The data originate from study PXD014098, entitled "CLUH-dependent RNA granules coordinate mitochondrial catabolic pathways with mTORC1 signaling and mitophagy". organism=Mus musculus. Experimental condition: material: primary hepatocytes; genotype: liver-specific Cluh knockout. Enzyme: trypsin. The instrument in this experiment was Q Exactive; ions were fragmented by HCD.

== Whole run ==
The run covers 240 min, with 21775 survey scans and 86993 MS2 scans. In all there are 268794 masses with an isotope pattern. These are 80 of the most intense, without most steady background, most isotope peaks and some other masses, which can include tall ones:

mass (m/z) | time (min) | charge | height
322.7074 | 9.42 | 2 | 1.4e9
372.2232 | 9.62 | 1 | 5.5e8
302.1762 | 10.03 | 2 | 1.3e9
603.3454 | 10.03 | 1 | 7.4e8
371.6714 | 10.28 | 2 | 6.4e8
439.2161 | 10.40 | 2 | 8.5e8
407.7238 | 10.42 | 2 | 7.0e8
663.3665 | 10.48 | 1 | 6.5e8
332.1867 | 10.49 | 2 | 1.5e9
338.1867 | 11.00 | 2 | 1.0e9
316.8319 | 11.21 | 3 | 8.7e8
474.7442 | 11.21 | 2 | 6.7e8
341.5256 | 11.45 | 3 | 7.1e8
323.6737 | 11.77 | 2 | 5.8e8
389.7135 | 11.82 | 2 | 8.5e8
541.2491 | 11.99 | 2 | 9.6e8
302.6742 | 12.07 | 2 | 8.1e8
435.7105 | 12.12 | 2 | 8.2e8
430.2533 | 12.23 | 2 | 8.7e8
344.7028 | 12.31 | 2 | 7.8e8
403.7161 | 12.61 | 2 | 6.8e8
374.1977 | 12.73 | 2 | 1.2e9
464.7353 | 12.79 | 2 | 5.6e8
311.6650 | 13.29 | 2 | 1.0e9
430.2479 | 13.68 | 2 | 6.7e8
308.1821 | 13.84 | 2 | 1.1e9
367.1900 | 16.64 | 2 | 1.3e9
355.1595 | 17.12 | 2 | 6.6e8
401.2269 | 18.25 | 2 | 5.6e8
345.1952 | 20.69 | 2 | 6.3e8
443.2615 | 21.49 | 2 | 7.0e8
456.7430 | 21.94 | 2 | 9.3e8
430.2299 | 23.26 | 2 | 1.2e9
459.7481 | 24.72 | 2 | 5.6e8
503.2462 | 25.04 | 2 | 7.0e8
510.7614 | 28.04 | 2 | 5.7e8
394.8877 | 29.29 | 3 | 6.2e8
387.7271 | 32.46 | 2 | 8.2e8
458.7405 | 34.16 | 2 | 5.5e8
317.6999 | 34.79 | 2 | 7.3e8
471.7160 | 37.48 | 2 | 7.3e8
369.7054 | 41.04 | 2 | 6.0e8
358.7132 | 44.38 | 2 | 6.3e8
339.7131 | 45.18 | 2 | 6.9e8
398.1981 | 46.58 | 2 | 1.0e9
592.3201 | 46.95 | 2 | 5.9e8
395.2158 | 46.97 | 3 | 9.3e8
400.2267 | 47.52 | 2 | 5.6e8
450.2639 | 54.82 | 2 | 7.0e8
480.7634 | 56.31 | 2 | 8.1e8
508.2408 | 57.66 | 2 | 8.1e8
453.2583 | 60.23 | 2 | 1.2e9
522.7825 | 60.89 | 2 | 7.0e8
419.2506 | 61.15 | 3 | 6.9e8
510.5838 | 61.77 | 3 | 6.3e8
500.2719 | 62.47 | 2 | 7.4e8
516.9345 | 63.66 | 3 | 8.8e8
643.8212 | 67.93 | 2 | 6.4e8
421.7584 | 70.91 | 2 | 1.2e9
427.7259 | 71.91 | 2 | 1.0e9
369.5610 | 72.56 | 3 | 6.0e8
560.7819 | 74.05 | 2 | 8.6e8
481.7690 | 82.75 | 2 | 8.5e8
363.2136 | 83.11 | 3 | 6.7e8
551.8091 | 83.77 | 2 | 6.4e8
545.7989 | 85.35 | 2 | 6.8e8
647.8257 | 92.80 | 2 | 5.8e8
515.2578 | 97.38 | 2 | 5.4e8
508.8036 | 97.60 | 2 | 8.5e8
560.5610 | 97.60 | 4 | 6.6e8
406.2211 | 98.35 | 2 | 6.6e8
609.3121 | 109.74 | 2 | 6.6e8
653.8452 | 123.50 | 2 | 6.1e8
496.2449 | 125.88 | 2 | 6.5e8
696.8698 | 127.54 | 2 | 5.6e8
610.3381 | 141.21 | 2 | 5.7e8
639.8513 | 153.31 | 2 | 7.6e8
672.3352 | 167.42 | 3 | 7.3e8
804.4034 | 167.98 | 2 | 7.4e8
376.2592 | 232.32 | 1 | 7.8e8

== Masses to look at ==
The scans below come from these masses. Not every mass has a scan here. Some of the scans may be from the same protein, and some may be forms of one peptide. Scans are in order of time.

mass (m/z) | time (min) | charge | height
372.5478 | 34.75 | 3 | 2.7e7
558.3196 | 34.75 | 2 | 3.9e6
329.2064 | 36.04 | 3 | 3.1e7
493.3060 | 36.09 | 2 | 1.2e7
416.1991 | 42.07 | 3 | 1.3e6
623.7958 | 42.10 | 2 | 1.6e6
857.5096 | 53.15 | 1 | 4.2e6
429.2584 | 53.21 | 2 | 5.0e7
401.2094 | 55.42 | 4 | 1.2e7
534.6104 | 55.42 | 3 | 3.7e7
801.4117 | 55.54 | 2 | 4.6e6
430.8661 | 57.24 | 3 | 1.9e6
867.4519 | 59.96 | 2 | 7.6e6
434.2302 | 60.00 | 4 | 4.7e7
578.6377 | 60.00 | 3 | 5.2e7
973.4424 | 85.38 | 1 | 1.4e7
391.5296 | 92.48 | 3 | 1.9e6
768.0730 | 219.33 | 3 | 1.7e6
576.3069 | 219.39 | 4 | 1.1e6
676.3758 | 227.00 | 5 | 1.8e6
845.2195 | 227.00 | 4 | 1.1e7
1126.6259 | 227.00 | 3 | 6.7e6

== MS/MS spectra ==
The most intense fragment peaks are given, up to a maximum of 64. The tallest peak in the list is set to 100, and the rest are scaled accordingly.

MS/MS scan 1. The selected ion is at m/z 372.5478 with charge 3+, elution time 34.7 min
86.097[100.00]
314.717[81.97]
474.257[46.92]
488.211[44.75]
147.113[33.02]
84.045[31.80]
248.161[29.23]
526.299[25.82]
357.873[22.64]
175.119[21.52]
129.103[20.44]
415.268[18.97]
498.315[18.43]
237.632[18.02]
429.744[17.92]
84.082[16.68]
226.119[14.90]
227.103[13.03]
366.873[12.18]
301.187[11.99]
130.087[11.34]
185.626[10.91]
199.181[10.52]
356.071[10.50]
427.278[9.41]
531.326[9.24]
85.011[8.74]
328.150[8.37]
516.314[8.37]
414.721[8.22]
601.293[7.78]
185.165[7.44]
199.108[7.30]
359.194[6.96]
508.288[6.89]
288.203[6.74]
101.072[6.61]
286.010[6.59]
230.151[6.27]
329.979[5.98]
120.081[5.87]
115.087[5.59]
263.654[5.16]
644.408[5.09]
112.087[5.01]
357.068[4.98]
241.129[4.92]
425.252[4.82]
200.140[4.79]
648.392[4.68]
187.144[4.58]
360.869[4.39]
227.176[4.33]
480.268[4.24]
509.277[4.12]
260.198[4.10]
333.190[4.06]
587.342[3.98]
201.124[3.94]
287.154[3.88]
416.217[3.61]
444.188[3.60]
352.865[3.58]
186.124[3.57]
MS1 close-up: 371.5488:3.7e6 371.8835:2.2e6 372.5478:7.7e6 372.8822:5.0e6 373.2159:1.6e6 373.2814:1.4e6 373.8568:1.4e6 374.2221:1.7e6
Match: TRDDLARLR
ID confidence: 0.99
From: Glutathione S-transferase A3 (Gsta3, P30115)
Fragment matches: 86.097 [imm. L/I]; 112.087 [imm. R-NH3]; 175.119 [y1]; 241.129 [b2-NH3]; 288.203 [y2]; 314.717 [y5++]; 366.873 [parent-NH3+++]; 414.721 [b7++]; 427.278 [y3-NH3]; 429.744 [y7++]; 488.211 [b4]; 498.315 [y4-NH3]; 601.293 [b5]
Probably co-isolated: KATPQIPETK, 3+, precursor 371.55. Ions: 147.113 [y1]; 200.140 [b2]; 248.161 [y2]; 301.187 [b3]; 474.257 [y4]; 526.299 [b5]; 587.342 [y5]

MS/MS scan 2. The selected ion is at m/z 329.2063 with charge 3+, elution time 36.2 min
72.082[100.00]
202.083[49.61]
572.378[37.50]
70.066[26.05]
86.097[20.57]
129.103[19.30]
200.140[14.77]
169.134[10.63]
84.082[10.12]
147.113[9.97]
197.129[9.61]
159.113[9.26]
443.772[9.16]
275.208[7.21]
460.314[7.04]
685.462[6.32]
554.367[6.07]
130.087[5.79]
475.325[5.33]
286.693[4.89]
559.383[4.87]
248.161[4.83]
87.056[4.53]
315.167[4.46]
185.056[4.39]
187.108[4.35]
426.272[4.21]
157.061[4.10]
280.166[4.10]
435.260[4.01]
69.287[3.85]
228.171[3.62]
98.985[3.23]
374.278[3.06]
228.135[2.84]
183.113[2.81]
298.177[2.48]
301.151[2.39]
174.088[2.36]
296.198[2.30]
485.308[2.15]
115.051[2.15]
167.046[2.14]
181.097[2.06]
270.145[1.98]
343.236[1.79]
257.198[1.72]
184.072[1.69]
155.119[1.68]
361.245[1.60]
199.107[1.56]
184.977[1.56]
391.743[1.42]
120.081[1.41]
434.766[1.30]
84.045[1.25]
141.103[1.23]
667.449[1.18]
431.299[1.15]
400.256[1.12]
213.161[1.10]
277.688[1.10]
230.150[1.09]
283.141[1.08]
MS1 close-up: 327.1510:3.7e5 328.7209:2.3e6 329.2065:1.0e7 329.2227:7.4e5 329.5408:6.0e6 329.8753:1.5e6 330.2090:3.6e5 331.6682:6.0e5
Match: VSNLPTVKK
ID confidence: 0.99
From: Glutathione S-transferase A3 (Gsta3, P30115)
Fragment matches: 70.066 [imm. P]; 72.082 [imm. V]; 84.082 [imm. K-NH3]; 86.097 [imm. L/I]; 87.056 [imm. N]; 129.103 [y1-H2O]; 130.087 [y1-NH3]; 147.113 [y1]; 159.113 [a2]; 174.088 [int(SN-CO)]; 181.097 [int(PT-H2O)]; 184.072 [int(SN-H2O)]; 187.108 [b2]; 199.107 [int(PT)]; 200.140 [int(NL-CO)]; 202.083 [int(SN)]; 228.135 [int(NL)]; 228.171 [int(VK)]; 257.198 [y2-H2O]; 275.208 [y2]; 277.688 [y5-H2O++]; 280.166 [int(PTV-H2O)]; 283.141 [b3-H2O]; 286.693 [y5++]; 298.177 [int(PTV)]; 301.151 [b3]; 315.167 [int(SNL)]; 343.236 [y6++]; 374.278 [y3]; 391.743 [y7-NH3++]; 400.256 [y7++]; 426.272 [int(PTVK)]; 434.766 [y8-H2O++]; 435.260 [y8-NH3++]; 443.772 [y8++]; 475.325 [y4]; 554.367 [y5-H2O]; 572.378 [y5]; 667.449 [y6-H2O]; 685.462 [y6]

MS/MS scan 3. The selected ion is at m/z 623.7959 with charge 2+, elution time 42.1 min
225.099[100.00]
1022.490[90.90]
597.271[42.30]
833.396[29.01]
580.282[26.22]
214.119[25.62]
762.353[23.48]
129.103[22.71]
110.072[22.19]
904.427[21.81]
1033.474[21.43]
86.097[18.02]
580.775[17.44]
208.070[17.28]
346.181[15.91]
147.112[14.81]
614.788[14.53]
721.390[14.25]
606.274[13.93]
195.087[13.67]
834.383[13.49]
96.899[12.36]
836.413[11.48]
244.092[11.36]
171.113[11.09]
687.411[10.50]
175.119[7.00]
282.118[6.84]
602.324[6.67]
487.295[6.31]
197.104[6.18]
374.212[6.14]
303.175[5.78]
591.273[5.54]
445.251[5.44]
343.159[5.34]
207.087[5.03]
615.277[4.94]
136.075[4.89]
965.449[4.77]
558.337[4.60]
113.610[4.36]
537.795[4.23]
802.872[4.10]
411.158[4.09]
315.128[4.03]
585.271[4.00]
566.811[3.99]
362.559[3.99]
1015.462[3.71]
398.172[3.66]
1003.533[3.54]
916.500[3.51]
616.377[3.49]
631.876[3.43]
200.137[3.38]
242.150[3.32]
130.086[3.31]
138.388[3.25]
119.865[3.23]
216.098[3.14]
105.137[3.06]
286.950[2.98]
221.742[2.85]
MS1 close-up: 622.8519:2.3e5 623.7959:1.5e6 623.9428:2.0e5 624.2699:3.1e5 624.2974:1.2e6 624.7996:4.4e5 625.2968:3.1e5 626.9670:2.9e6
Match: SHGQ[+0.9840]DYLVGNR
ID confidence: 0.99
From: Glutathione S-transferase A3 (Gsta3, P30115) (or a close relative)
Fragment matches: 86.097 [imm. L/I]; 110.072 [imm. H]; 136.075 [imm. Y]; 175.119 [y1]; 195.087 [int(HG)]; 197.104 [a2]; 207.087 [b2-H2O]; 225.099 [b2]; 282.118 [b3]; 346.181 [y3]; 411.158 [b4]; 445.251 [y4]; 558.337 [y5]; 580.282 [y10++]; 614.788 [parent-H2O++]; 615.277 [parent-NH3++]; 721.390 [y6]; 836.413 [y7]; 1022.490 [y9]

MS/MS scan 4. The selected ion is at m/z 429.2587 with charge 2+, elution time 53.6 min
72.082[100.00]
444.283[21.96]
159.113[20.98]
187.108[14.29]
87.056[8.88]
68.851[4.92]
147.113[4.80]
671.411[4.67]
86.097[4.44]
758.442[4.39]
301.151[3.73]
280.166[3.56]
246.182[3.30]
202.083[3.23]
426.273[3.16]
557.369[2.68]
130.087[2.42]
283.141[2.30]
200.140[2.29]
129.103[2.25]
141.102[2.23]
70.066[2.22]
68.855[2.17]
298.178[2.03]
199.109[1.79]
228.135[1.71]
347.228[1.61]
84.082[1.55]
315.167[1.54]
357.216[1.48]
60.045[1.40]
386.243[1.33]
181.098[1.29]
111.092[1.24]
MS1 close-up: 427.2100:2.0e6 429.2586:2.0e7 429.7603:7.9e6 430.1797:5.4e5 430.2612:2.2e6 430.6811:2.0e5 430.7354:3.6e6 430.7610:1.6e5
Against scan 2, this peptide measures about 128.09 Da lighter. Recurring here: scan 2's b2, b3 and y1. Shifted by that mass: that scan's y3 to 246.182 (y2 here), y4 to 347.228 (y3 here), y5 to 444.283 (y4 here), y6 to 557.369 (y5 here).
Match: VSNLPTVK
ID confidence: 0.99
From: Glutathione S-transferase A3 (Gsta3, P30115)
Fragment matches: 60.045 [imm. S]; 70.066 [imm. P]; 72.082 [imm. V]; 84.082 [imm. K-NH3]; 86.097 [imm. L/I]; 87.056 [imm. N]; 129.103 [y1-H2O]; 130.087 [y1-NH3]; 147.113 [y1]; 159.113 [a2]; 181.098 [int(PT-H2O)]; 187.108 [b2]; 199.109 [int(PT)]; 200.140 [int(NL-CO)]; 202.083 [int(SN)]; 228.135 [int(NL)]; 246.182 [y2]; 280.166 [int(PTV-H2O)]; 283.141 [b3-H2O]; 298.178 [int(PTV)]; 301.151 [b3]; 315.167 [int(SNL)]; 347.228 [y3]; 426.273 [y4-H2O]; 444.283 [y4]; 557.369 [y5]; 671.411 [y6]; 758.442 [y7]

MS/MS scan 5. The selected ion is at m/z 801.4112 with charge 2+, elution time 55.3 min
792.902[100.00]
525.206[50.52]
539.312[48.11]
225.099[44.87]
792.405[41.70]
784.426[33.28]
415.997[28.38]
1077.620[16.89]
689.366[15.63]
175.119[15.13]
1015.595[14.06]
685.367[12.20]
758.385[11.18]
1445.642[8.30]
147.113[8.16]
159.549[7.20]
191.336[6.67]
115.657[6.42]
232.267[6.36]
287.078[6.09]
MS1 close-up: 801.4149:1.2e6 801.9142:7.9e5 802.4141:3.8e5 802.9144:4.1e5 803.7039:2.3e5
Match: SHGQDYLVGNRLSR
ID confidence: 0.60
From: Glutathione S-transferase A3 (Gsta3, P30115), if the peptide is right
Fragment matches: 175.119 [y1]; 225.099 [b2]; 525.206 [b5]; 539.312 [y9++]; 689.366 [y12++]; 792.405 [parent-H2O++]; 792.902 [parent-NH3++]; 1077.620 [y9]

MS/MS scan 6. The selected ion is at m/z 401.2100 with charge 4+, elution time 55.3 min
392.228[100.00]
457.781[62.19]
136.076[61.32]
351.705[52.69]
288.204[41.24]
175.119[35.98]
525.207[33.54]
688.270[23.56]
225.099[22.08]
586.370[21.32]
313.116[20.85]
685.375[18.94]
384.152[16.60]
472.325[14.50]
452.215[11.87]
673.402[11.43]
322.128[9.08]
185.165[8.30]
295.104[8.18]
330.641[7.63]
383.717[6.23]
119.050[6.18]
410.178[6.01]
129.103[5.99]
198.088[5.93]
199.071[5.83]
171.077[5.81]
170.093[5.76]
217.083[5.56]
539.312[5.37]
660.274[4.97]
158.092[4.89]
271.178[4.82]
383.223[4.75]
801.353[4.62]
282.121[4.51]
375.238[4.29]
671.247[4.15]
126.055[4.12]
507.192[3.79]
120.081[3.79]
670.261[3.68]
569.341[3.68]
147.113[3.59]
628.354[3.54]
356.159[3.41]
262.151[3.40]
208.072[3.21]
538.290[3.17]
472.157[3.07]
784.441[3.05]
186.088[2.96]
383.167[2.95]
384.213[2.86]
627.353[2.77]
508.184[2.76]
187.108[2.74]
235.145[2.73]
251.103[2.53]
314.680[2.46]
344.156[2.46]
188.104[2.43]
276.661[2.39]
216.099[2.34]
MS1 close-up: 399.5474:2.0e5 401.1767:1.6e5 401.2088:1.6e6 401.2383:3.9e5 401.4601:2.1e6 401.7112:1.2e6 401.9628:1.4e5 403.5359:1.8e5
Compared with scan 3, this peptide measures about 355.23 Da heavier. The peaks in common include scan 3's b2, b3 and y1.
Match: SHGQDYLVGNRLSR
ID confidence: 0.99
From: Glutathione S-transferase A3 (Gsta3, P30115)
Fragment matches: 136.076 [imm. Y]; 158.092 [y1-NH3]; 175.119 [y1]; 186.088 [int(GQ)]; 225.099 [b2]; 262.151 [y2]; 282.121 [b3]; 314.680 [y5-NH3++]; 351.705 [y6++]; 375.238 [y3]; 410.178 [b4]; 457.781 [y8++]; 507.192 [b5-H2O]; 508.184 [b5-NH3]; 525.207 [b5]; 539.312 [y9++]; 628.354 [y5-NH3]; 660.274 [a6]; 670.261 [b6-H2O]; 671.247 [b6-NH3]; 685.375 [y6-NH3]; 688.270 [b6]; 784.441 [y7-NH3]; 801.353 [b7]

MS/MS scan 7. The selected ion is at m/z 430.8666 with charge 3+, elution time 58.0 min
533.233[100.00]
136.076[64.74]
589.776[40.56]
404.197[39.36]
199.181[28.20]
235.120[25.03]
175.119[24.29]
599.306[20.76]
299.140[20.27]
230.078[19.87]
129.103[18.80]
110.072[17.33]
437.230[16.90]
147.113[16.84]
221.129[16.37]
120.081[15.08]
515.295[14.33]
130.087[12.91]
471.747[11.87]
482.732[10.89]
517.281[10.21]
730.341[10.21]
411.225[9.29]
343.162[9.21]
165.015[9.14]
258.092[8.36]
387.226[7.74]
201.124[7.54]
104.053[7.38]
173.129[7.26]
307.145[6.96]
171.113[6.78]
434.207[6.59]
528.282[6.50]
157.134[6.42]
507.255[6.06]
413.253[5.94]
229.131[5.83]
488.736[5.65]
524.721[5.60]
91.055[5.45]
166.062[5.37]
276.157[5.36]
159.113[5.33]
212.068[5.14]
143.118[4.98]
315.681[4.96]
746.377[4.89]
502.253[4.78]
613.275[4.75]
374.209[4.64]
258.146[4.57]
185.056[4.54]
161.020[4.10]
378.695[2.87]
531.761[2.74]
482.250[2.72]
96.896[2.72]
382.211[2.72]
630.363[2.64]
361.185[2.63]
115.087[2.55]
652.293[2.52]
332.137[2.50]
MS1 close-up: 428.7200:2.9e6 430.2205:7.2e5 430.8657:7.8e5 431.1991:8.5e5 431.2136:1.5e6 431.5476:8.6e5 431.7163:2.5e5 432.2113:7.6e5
Match: YYPHMPPEEK
ID confidence: 0.99
From: Glutathione S-transferase A3 (Gsta3, P30115)
Fragment matches: 104.053 [imm. M]; 110.072 [imm. H]; 129.103 [y1-H2O]; 130.087 [y1-NH3]; 136.076 [imm. Y]; 147.113 [y1]; 258.146 [y2-H2O]; 276.157 [y2]; 299.140 [a2]; 434.207 [y7++]; 482.732 [y8++]; 502.253 [y4]; 599.306 [y5]; 730.341 [y6]

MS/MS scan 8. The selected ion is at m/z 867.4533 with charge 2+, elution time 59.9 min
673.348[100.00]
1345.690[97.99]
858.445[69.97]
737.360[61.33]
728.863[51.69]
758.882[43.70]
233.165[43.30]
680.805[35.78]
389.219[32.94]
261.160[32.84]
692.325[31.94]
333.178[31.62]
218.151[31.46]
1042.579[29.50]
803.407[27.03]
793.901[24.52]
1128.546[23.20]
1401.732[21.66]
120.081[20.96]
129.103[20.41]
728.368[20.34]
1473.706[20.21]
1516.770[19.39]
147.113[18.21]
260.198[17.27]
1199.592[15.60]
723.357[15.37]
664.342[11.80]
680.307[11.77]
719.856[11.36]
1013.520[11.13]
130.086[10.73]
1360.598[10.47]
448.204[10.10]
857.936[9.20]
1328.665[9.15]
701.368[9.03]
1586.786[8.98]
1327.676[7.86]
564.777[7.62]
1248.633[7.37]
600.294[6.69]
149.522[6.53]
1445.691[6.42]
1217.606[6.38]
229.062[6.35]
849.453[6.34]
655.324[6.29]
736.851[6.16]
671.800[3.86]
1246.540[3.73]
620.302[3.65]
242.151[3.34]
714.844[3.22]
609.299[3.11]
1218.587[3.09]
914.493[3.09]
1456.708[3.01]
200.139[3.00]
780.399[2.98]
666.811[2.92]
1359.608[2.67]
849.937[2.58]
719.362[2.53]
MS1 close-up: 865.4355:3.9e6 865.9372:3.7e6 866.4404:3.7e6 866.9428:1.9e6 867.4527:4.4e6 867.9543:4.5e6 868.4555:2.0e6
Match: FLQPGSQRKPFDDAK
ID confidence: 0.99
From: Glutathione S-transferase A3 (Gsta3, P30115)
Fragment matches: 120.081 [imm. F]; 129.103 [y1-H2O]; 130.086 [y1-NH3]; 147.113 [y1]; 200.139 [y2-H2O]; 218.151 [y2]; 233.165 [a2]; 242.151 [int(LQ)]; 261.160 [b2]; 333.178 [y3]; 389.219 [b3]; 448.204 [y4]; 664.342 [y12-H2O++]; 673.348 [y12++]; 692.325 [y6]; 701.368 [b12++]; 728.368 [y13-H2O++]; 728.863 [y13-NH3++]; 758.882 [b13++]; 858.445 [parent-H2O++]; 914.493 [b8]; 1042.579 [b9]; 1248.633 [y11]; 1327.676 [y12-H2O]; 1328.665 [y12-NH3]; 1345.690 [y12]; 1401.732 [b12]; 1456.708 [y13-NH3]; 1516.770 [b13]

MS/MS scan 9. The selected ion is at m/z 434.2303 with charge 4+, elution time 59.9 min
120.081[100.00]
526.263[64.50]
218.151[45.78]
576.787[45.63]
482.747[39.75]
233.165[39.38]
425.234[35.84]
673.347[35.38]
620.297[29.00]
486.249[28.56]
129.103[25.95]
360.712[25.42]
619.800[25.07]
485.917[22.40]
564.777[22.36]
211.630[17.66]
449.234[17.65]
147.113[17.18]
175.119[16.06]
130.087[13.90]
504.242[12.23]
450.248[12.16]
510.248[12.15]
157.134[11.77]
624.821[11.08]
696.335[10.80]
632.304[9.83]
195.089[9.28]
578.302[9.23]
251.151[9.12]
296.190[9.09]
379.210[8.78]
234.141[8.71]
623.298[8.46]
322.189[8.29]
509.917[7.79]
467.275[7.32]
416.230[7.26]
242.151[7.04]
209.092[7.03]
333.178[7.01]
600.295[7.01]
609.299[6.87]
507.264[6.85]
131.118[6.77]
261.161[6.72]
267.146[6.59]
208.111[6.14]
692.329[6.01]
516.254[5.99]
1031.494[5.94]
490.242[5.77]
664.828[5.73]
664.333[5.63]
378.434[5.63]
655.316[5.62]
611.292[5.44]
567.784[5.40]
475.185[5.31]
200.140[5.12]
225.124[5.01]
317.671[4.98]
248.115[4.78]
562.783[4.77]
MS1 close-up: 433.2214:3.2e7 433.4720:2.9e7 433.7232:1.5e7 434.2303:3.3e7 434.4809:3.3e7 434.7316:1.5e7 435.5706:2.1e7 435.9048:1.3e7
Same neutral mass as scan 8, at another charge and at about the same time. Recurring here: that scan's b2, y1, y2, y3, y6 and y12++.
Match: FLQPGSQRKPFDDAK
ID confidence: 0.99
From: Glutathione S-transferase A3 (Gsta3, P30115)
Fragment matches: 120.081 [imm. F]; 129.103 [y1-H2O]; 130.087 [y1-NH3]; 147.113 [y1]; 200.140 [y2-H2O]; 218.151 [y2]; 233.165 [a2]; 261.161 [b2]; 333.178 [y3]; 449.234 [y12+++]; 475.185 [int(PFDD)]; 526.263 [b5-NH3]; 624.821 [y11++]; 673.347 [y12++]; 692.329 [y6]
Probably co-isolated: ALHGAQTSDEERFLR, 4+, precursor 433.22. Ions: 175.119 [y1]; 322.189 [b3]; 379.210 [b4]; 450.248 [b5]; 578.302 [b6]

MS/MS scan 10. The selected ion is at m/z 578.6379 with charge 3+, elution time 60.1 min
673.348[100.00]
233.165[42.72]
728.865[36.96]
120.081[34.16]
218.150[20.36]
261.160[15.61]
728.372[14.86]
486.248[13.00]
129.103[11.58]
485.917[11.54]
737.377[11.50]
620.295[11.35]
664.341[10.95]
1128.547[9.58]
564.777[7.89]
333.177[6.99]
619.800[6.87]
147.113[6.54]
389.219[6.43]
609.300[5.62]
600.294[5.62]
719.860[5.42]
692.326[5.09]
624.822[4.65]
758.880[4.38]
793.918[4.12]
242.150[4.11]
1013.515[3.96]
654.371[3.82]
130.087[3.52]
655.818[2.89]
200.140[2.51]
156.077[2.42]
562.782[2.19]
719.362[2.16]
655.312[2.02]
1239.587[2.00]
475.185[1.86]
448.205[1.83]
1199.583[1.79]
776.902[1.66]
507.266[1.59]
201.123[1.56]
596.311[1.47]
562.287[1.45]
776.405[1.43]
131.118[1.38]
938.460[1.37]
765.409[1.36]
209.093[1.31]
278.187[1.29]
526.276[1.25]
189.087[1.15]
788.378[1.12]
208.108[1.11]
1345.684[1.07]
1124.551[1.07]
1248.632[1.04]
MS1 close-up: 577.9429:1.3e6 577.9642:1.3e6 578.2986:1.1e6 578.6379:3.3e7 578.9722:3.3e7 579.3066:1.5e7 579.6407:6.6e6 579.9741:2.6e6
Same neutral mass as scan 8, at another charge and at about the same time. Shared peaks include scan 8's y1, y2, y3, y4, y6, y11, y12 and y12++.
Match: FLQPGSQRKPFDDAK
ID confidence: 0.99
From: Glutathione S-transferase A3 (Gsta3, P30115)
Fragment matches: 120.081 [imm. F]; 129.103 [y1-H2O]; 130.087 [y1-NH3]; 147.113 [y1]; 200.140 [y2-H2O]; 201.123 [y2-NH3]; 218.150 [y2]; 233.165 [a2]; 242.150 [int(LQ)]; 261.160 [b2]; 333.177 [y3]; 389.219 [b3]; 448.205 [y4]; 475.185 [int(PFDD)]; 526.276 [int(PGSQR)]; 596.311 [y10++]; 624.822 [y11++]; 654.371 [int(PGSQRK)]; 664.341 [y12-H2O++]; 673.348 [y12++]; 692.326 [y6]; 728.372 [y13-H2O++]; 728.865 [y13-NH3++]; 737.377 [y13++]; 758.880 [b13++]; 793.918 [y14++]; 1248.632 [y11]; 1345.684 [y12]

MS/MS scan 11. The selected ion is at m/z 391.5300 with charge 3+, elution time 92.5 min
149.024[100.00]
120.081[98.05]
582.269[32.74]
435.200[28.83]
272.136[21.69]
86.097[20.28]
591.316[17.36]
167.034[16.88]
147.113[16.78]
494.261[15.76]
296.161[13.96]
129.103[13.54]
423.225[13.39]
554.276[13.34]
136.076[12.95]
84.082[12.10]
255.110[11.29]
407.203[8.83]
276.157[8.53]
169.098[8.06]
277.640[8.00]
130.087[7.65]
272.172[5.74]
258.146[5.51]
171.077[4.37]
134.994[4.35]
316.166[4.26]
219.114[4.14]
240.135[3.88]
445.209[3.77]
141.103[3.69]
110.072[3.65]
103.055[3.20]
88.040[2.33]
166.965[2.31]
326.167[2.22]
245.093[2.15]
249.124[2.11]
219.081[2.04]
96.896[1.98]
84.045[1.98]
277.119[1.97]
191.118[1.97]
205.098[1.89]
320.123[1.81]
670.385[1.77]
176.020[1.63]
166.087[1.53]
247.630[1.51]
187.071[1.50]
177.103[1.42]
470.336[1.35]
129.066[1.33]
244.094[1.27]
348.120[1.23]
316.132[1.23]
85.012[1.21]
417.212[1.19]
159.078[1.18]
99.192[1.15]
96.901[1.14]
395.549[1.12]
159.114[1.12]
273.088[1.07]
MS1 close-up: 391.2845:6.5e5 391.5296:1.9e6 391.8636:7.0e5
Match: N[+0.9840]RYFPAFEK
ID confidence: 0.95
From: Glutathione S-transferase A3 (Gsta3, P30115)
Fragment matches: 84.045 [imm. E-H2O]; 84.082 [imm. K-NH3]; 88.040 [a1]; 120.081 [imm. F]; 129.103 [y1-H2O]; 130.087 [y1-NH3]; 136.076 [imm. Y]; 141.103 [int(PA-CO)]; 147.113 [y1]; 169.098 [int(PA)]; 191.118 [int(AF-CO)]; 219.114 [int(AF)]; 249.124 [int(FE-CO)]; 255.110 [b2-NH3]; 258.146 [y2-H2O]; 272.136 [b2]; 276.157 [y2]; 277.119 [int(FE)]; 296.161 [y5++]; 316.166 [int(FPA)]; 407.203 [a3]; 423.225 [y3]; 435.200 [b3]; 445.209 [int(PAFE)]; 494.261 [y4]; 554.276 [a4]; 582.269 [b4]; 591.316 [y5]

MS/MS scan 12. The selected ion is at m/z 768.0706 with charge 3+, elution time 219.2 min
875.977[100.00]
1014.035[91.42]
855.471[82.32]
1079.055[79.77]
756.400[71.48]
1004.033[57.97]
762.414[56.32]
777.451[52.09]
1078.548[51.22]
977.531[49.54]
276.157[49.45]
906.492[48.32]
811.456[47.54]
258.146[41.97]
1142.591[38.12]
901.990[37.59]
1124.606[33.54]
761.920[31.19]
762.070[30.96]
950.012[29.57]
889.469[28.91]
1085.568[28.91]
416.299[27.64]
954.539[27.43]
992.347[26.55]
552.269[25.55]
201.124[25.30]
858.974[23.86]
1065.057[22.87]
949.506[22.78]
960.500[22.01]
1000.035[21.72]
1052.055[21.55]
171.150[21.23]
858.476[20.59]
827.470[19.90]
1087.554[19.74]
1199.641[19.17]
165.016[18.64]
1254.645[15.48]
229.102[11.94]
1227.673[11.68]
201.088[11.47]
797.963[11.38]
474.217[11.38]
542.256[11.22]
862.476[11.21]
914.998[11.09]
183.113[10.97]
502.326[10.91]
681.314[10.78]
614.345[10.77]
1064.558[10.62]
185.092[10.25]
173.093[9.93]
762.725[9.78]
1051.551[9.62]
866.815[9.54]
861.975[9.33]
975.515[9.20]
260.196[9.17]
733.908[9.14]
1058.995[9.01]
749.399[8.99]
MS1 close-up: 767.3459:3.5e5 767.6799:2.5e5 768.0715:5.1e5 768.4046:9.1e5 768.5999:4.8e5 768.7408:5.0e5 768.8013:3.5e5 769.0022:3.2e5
Match: GRMEPIRWLLAAAGVEFEEK
ID confidence: 0.90
From: Glutathione S-transferase A3 (Gsta3, P30115)
Fragment matches: 258.146 [y2-H2O]; 276.157 [y2]; 474.217 [b4]; 552.269 [y4]; 681.314 [y5]; 761.920 [b14++]; 762.070 [parent-H2O+++]; 811.456 [b15++]; 875.977 [b16++]; 906.492 [y16-NH3++]; 914.998 [y16++]; 949.506 [b17++]; 950.012 [b17++ M+1]; 1014.035 [b18++]; 1078.548 [b19++]; 1079.055 [b19++ M+1]

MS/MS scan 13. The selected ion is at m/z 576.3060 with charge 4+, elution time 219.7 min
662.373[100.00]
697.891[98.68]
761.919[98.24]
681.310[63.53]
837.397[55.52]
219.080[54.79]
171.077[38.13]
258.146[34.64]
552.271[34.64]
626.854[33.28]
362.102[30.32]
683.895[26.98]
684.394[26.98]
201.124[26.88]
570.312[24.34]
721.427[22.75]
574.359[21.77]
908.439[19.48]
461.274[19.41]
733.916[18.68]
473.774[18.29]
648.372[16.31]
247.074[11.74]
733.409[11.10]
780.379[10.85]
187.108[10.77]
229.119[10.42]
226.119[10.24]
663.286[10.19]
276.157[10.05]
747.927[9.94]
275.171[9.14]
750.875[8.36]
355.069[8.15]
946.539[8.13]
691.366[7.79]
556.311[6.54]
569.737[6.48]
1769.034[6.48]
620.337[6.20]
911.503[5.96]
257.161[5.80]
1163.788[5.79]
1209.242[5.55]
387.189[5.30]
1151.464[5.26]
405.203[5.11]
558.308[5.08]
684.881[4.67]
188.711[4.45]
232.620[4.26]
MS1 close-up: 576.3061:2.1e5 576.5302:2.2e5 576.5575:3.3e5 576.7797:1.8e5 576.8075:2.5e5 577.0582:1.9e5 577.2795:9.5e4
Same neutral mass as scan 12, at another charge and at about the same time. Recurring here: that scan's b14++, y2, y4 and y5.
Match: GRMEPIRWLLAAAGVEFEEK
ID confidence: 0.99
From: Glutathione S-transferase A3 (Gsta3, P30115)
Fragment matches: 201.124 [int(VE-CO)]; 229.119 [int(VE)]; 258.146 [y2-H2O]; 276.157 [y2]; 387.189 [y3-H2O]; 405.203 [y3]; 552.271 [y4]; 570.312 [b9++]; 626.854 [b10++]; 662.373 [b11++]; 681.310 [y5]; 697.891 [b12++]; 733.409 [b13++]; 733.916 [b13++ M+1]; 761.919 [b14++]; 780.379 [y6]; 837.397 [y7]; 908.439 [y8]

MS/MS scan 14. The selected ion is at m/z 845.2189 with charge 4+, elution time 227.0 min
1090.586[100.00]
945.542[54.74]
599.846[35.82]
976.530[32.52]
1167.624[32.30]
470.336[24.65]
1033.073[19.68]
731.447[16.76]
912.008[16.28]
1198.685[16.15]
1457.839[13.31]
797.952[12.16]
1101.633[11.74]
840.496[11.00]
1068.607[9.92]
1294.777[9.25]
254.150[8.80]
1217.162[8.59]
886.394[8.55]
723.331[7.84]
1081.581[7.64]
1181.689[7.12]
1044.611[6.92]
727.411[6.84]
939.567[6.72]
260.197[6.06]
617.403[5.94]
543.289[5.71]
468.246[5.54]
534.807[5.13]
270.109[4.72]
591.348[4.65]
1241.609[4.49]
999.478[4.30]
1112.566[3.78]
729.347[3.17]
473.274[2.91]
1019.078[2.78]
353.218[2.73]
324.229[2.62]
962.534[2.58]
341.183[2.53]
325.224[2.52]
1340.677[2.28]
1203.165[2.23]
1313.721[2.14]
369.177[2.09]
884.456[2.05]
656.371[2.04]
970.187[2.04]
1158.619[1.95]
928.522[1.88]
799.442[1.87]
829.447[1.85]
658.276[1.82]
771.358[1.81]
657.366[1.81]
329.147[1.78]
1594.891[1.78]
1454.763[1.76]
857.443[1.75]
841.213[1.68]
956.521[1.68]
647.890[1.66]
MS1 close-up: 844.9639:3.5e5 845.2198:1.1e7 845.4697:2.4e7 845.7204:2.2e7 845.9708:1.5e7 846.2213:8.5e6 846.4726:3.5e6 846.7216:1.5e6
Match: LSRADIALVELLYHVEELDPGVVDNFPLLK
ID confidence: 0.99
From: Glutathione S-transferase A3 (Gsta3, P30115)
Fragment matches: 254.150 [int(PGV)]; 260.197 [y2]; 270.109 [int(DPG)]; 324.229 [int(PLL)]; 329.147 [int(VDN)]; 353.218 [int(PGVV)]; 369.177 [int(DPGV)]; 468.246 [int(PGVVD)]; 470.336 [y4]; 473.274 [y8++]; 534.807 [b10++]; 543.289 [b5]; 591.348 [b11++]; 599.846 [y11++]; 617.403 [y5]; 647.890 [b12++]; 656.371 [b6]; 657.366 [y12++]; 727.411 [b7]; 731.447 [y6]; 797.952 [b14++]; 829.447 [y7-NH3]; 840.496 [b8]; 912.008 [b16++]; 928.522 [y8-NH3]; 939.567 [b9]; 945.542 [y8]; 976.530 [b17++]; 1033.073 [b18++]; 1044.611 [y9]; 1068.607 [b10]; 1081.581 [b19-H2O++]; 1090.586 [b19++]; 1101.633 [y10]; 1158.619 [b21-H2O++]; 1167.624 [b21++]; 1181.689 [b11]; 1198.685 [y11]; 1217.162 [b22++]; 1294.777 [b12]; 1313.721 [y12]; 1454.763 [b26++]; 1457.839 [b13]; 1594.891 [b14]

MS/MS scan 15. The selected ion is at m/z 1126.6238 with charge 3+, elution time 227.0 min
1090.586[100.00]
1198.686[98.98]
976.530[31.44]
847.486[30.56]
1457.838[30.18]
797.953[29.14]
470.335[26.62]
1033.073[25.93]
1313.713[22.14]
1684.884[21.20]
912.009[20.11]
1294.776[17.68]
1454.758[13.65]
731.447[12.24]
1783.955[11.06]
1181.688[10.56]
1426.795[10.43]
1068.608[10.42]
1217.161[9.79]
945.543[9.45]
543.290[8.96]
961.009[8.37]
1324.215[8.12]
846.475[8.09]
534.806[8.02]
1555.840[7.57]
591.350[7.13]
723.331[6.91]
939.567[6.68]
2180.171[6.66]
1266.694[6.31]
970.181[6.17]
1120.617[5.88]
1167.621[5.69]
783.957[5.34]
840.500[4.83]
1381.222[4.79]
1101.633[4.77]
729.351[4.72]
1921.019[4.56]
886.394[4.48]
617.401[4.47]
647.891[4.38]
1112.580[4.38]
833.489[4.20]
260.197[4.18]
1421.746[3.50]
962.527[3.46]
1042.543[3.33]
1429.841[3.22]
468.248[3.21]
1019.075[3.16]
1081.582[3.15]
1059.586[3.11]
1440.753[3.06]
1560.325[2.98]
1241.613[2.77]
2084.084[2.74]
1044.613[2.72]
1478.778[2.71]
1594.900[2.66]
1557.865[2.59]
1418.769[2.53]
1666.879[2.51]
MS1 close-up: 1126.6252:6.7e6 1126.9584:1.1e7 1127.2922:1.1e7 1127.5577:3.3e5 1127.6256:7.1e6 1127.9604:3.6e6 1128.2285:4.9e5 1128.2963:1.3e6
The same neutral mass as scan 14, in a different charge state and at about the same time. Recurring here: that scan's y4, y5, y6, y8, y9, y10, y11 and y12.
Match: LSRADIALVELLYHVEELDPGVVDNFPLLK
ID confidence: 0.99
From: Glutathione S-transferase A3 (Gsta3, P30115)
Fragment matches: 260.197 [y2]; 468.248 [int(PGVVD)]; 470.335 [y4]; 534.806 [b10++]; 543.290 [b5]; 591.350 [b11++]; 617.401 [y5]; 647.891 [b12++]; 731.447 [y6]; 797.953 [b14++]; 840.500 [b8]; 846.475 [y7]; 847.486 [b15++]; 912.009 [b16++]; 939.567 [b9]; 945.543 [y8]; 961.009 [y17++]; 976.530 [b17++]; 1033.073 [b18++]; 1042.543 [y18++]; 1044.613 [y9]; 1068.608 [b10]; 1081.582 [b19-H2O++]; 1090.586 [b19++]; 1101.633 [y10]; 1120.617 [parent-H2O+++]; 1167.621 [b21++]; 1181.688 [b11]; 1198.686 [y11]; 1217.161 [b22++]; 1266.694 [b23++]; 1294.776 [b12]; 1313.713 [y12]; 1324.215 [b24++]; 1381.222 [b25++]; 1426.795 [y13]; 1429.841 [a13]; 1454.758 [b26++]; 1457.838 [b13]; 1555.840 [y14]; 1594.900 [b14]; 1666.879 [y15-H2O]; 1684.884 [y15]; 1783.955 [y16]; 1921.019 [y17]; 2084.084 [y18]; 2180.171 [b19]

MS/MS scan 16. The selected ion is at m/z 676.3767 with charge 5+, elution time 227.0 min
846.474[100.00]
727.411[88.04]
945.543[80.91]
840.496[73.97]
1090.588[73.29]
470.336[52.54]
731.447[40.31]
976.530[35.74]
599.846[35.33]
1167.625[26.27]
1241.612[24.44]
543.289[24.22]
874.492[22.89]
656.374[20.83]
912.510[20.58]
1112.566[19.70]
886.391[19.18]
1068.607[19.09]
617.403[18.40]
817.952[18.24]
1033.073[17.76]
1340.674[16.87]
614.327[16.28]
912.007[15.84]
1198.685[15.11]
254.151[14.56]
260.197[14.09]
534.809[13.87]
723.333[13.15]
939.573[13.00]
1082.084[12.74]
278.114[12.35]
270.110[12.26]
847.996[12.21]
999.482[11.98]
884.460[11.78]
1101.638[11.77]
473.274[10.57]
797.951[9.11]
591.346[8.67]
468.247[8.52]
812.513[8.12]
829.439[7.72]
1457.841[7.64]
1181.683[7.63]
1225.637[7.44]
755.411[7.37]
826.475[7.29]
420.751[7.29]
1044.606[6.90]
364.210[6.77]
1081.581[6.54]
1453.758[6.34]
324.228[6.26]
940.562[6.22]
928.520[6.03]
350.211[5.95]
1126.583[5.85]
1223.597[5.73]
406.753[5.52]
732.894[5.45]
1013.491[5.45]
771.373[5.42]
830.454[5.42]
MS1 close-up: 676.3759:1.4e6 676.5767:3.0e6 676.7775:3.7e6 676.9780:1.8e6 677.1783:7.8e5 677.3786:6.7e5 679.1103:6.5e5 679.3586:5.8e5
Same neutral mass as scan 14, in a different charge state and at about the same time. The peaks in common include scan 14's y5, y6, y8, y8++, y9, y10, y11 and y11++.
Match: LSRADIALVELLYHVEELDPGVVDNFPLLK
ID confidence: 0.99
From: Glutathione S-transferase A3 (Gsta3, P30115)
Fragment matches: 254.151 [int(PGV)]; 260.197 [y2]; 270.110 [int(DPG)]; 324.228 [int(PLL)]; 364.210 [b7++]; 420.751 [b8++]; 468.247 [int(PGVVD)]; 470.336 [y4]; 473.274 [y8++]; 534.809 [b10++]; 543.289 [b5]; 591.346 [b11++]; 599.846 [y11++]; 617.403 [y5]; 656.374 [b6]; 727.411 [b7]; 731.447 [y6]; 797.951 [b14++]; 840.496 [b8]; 846.474 [y7]; 912.007 [b16++]; 912.510 [b16++ M+1]; 928.520 [y8-NH3]; 939.573 [b9]; 945.543 [y8]; 976.530 [b17++]; 1033.073 [b18++]; 1044.606 [y9]; 1068.607 [b10]; 1081.581 [b19-H2O++]; 1082.084 [b19-H2O++ M+1]; 1090.588 [b19++]; 1101.638 [y10]; 1167.625 [b21++]; 1181.683 [b11]; 1198.685 [y11]; 1457.841 [b13]

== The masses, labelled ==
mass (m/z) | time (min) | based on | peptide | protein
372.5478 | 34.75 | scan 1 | TRDDLARLR | Gsta3
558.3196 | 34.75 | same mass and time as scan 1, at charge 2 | TRDDLARLR | Gsta3
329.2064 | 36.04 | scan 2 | VSNLPTVKK | Gsta3
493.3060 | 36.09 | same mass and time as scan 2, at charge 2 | VSNLPTVKK | Gsta3
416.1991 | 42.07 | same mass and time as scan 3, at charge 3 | SHGQ[+0.9840]DYLVGNR | Gsta3 (or a close relative)
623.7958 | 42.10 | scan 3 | SHGQ[+0.9840]DYLVGNR | Gsta3 (or a close relative)
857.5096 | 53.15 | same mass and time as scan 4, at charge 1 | VSNLPTVK | Gsta3
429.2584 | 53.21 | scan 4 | VSNLPTVK | Gsta3
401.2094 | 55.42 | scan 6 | SHGQDYLVGNRLSR | Gsta3
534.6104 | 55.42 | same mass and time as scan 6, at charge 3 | SHGQDYLVGNRLSR | Gsta3
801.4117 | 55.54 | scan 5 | SHGQDYLVGNRLSR (uncertain) | Gsta3, if the peptide is right
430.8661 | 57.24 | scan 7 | YYPHMPPEEK | Gsta3
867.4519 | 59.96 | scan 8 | FLQPGSQRKPFDDAK | Gsta3
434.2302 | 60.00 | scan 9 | FLQPGSQRKPFDDAK | Gsta3
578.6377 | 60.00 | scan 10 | FLQPGSQRKPFDDAK | Gsta3
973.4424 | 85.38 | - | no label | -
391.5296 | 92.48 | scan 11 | N[+0.9840]RYFPAFEK | Gsta3
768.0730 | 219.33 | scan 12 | GRMEPIRWLLAAAGVEFEEK | Gsta3
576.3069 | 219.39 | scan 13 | GRMEPIRWLLAAAGVEFEEK | Gsta3
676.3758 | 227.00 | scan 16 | LSRADIALVELLYHVEELDPGVVDNFPLLK | Gsta3
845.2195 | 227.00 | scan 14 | LSRADIALVELLYHVEELDPGVVDNFPLLK | Gsta3
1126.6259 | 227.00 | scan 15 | LSRADIALVELLYHVEELDPGVVDNFPLLK | Gsta3

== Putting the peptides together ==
- Scans 1, 2, 3, 4, 6, 7, 8, 9, 10, 11, 12, 13, 14, 15 and 16: 10 peptides of Glutathione S-transferase A3 (Gsta3, P30115). These scans cover residues 14-33, 37-45, 108-117, 130-138, 142-182 and 188-211 of its 221 residues. 1 of the peptides could also come from a close relative. Scan 5 may belong here too.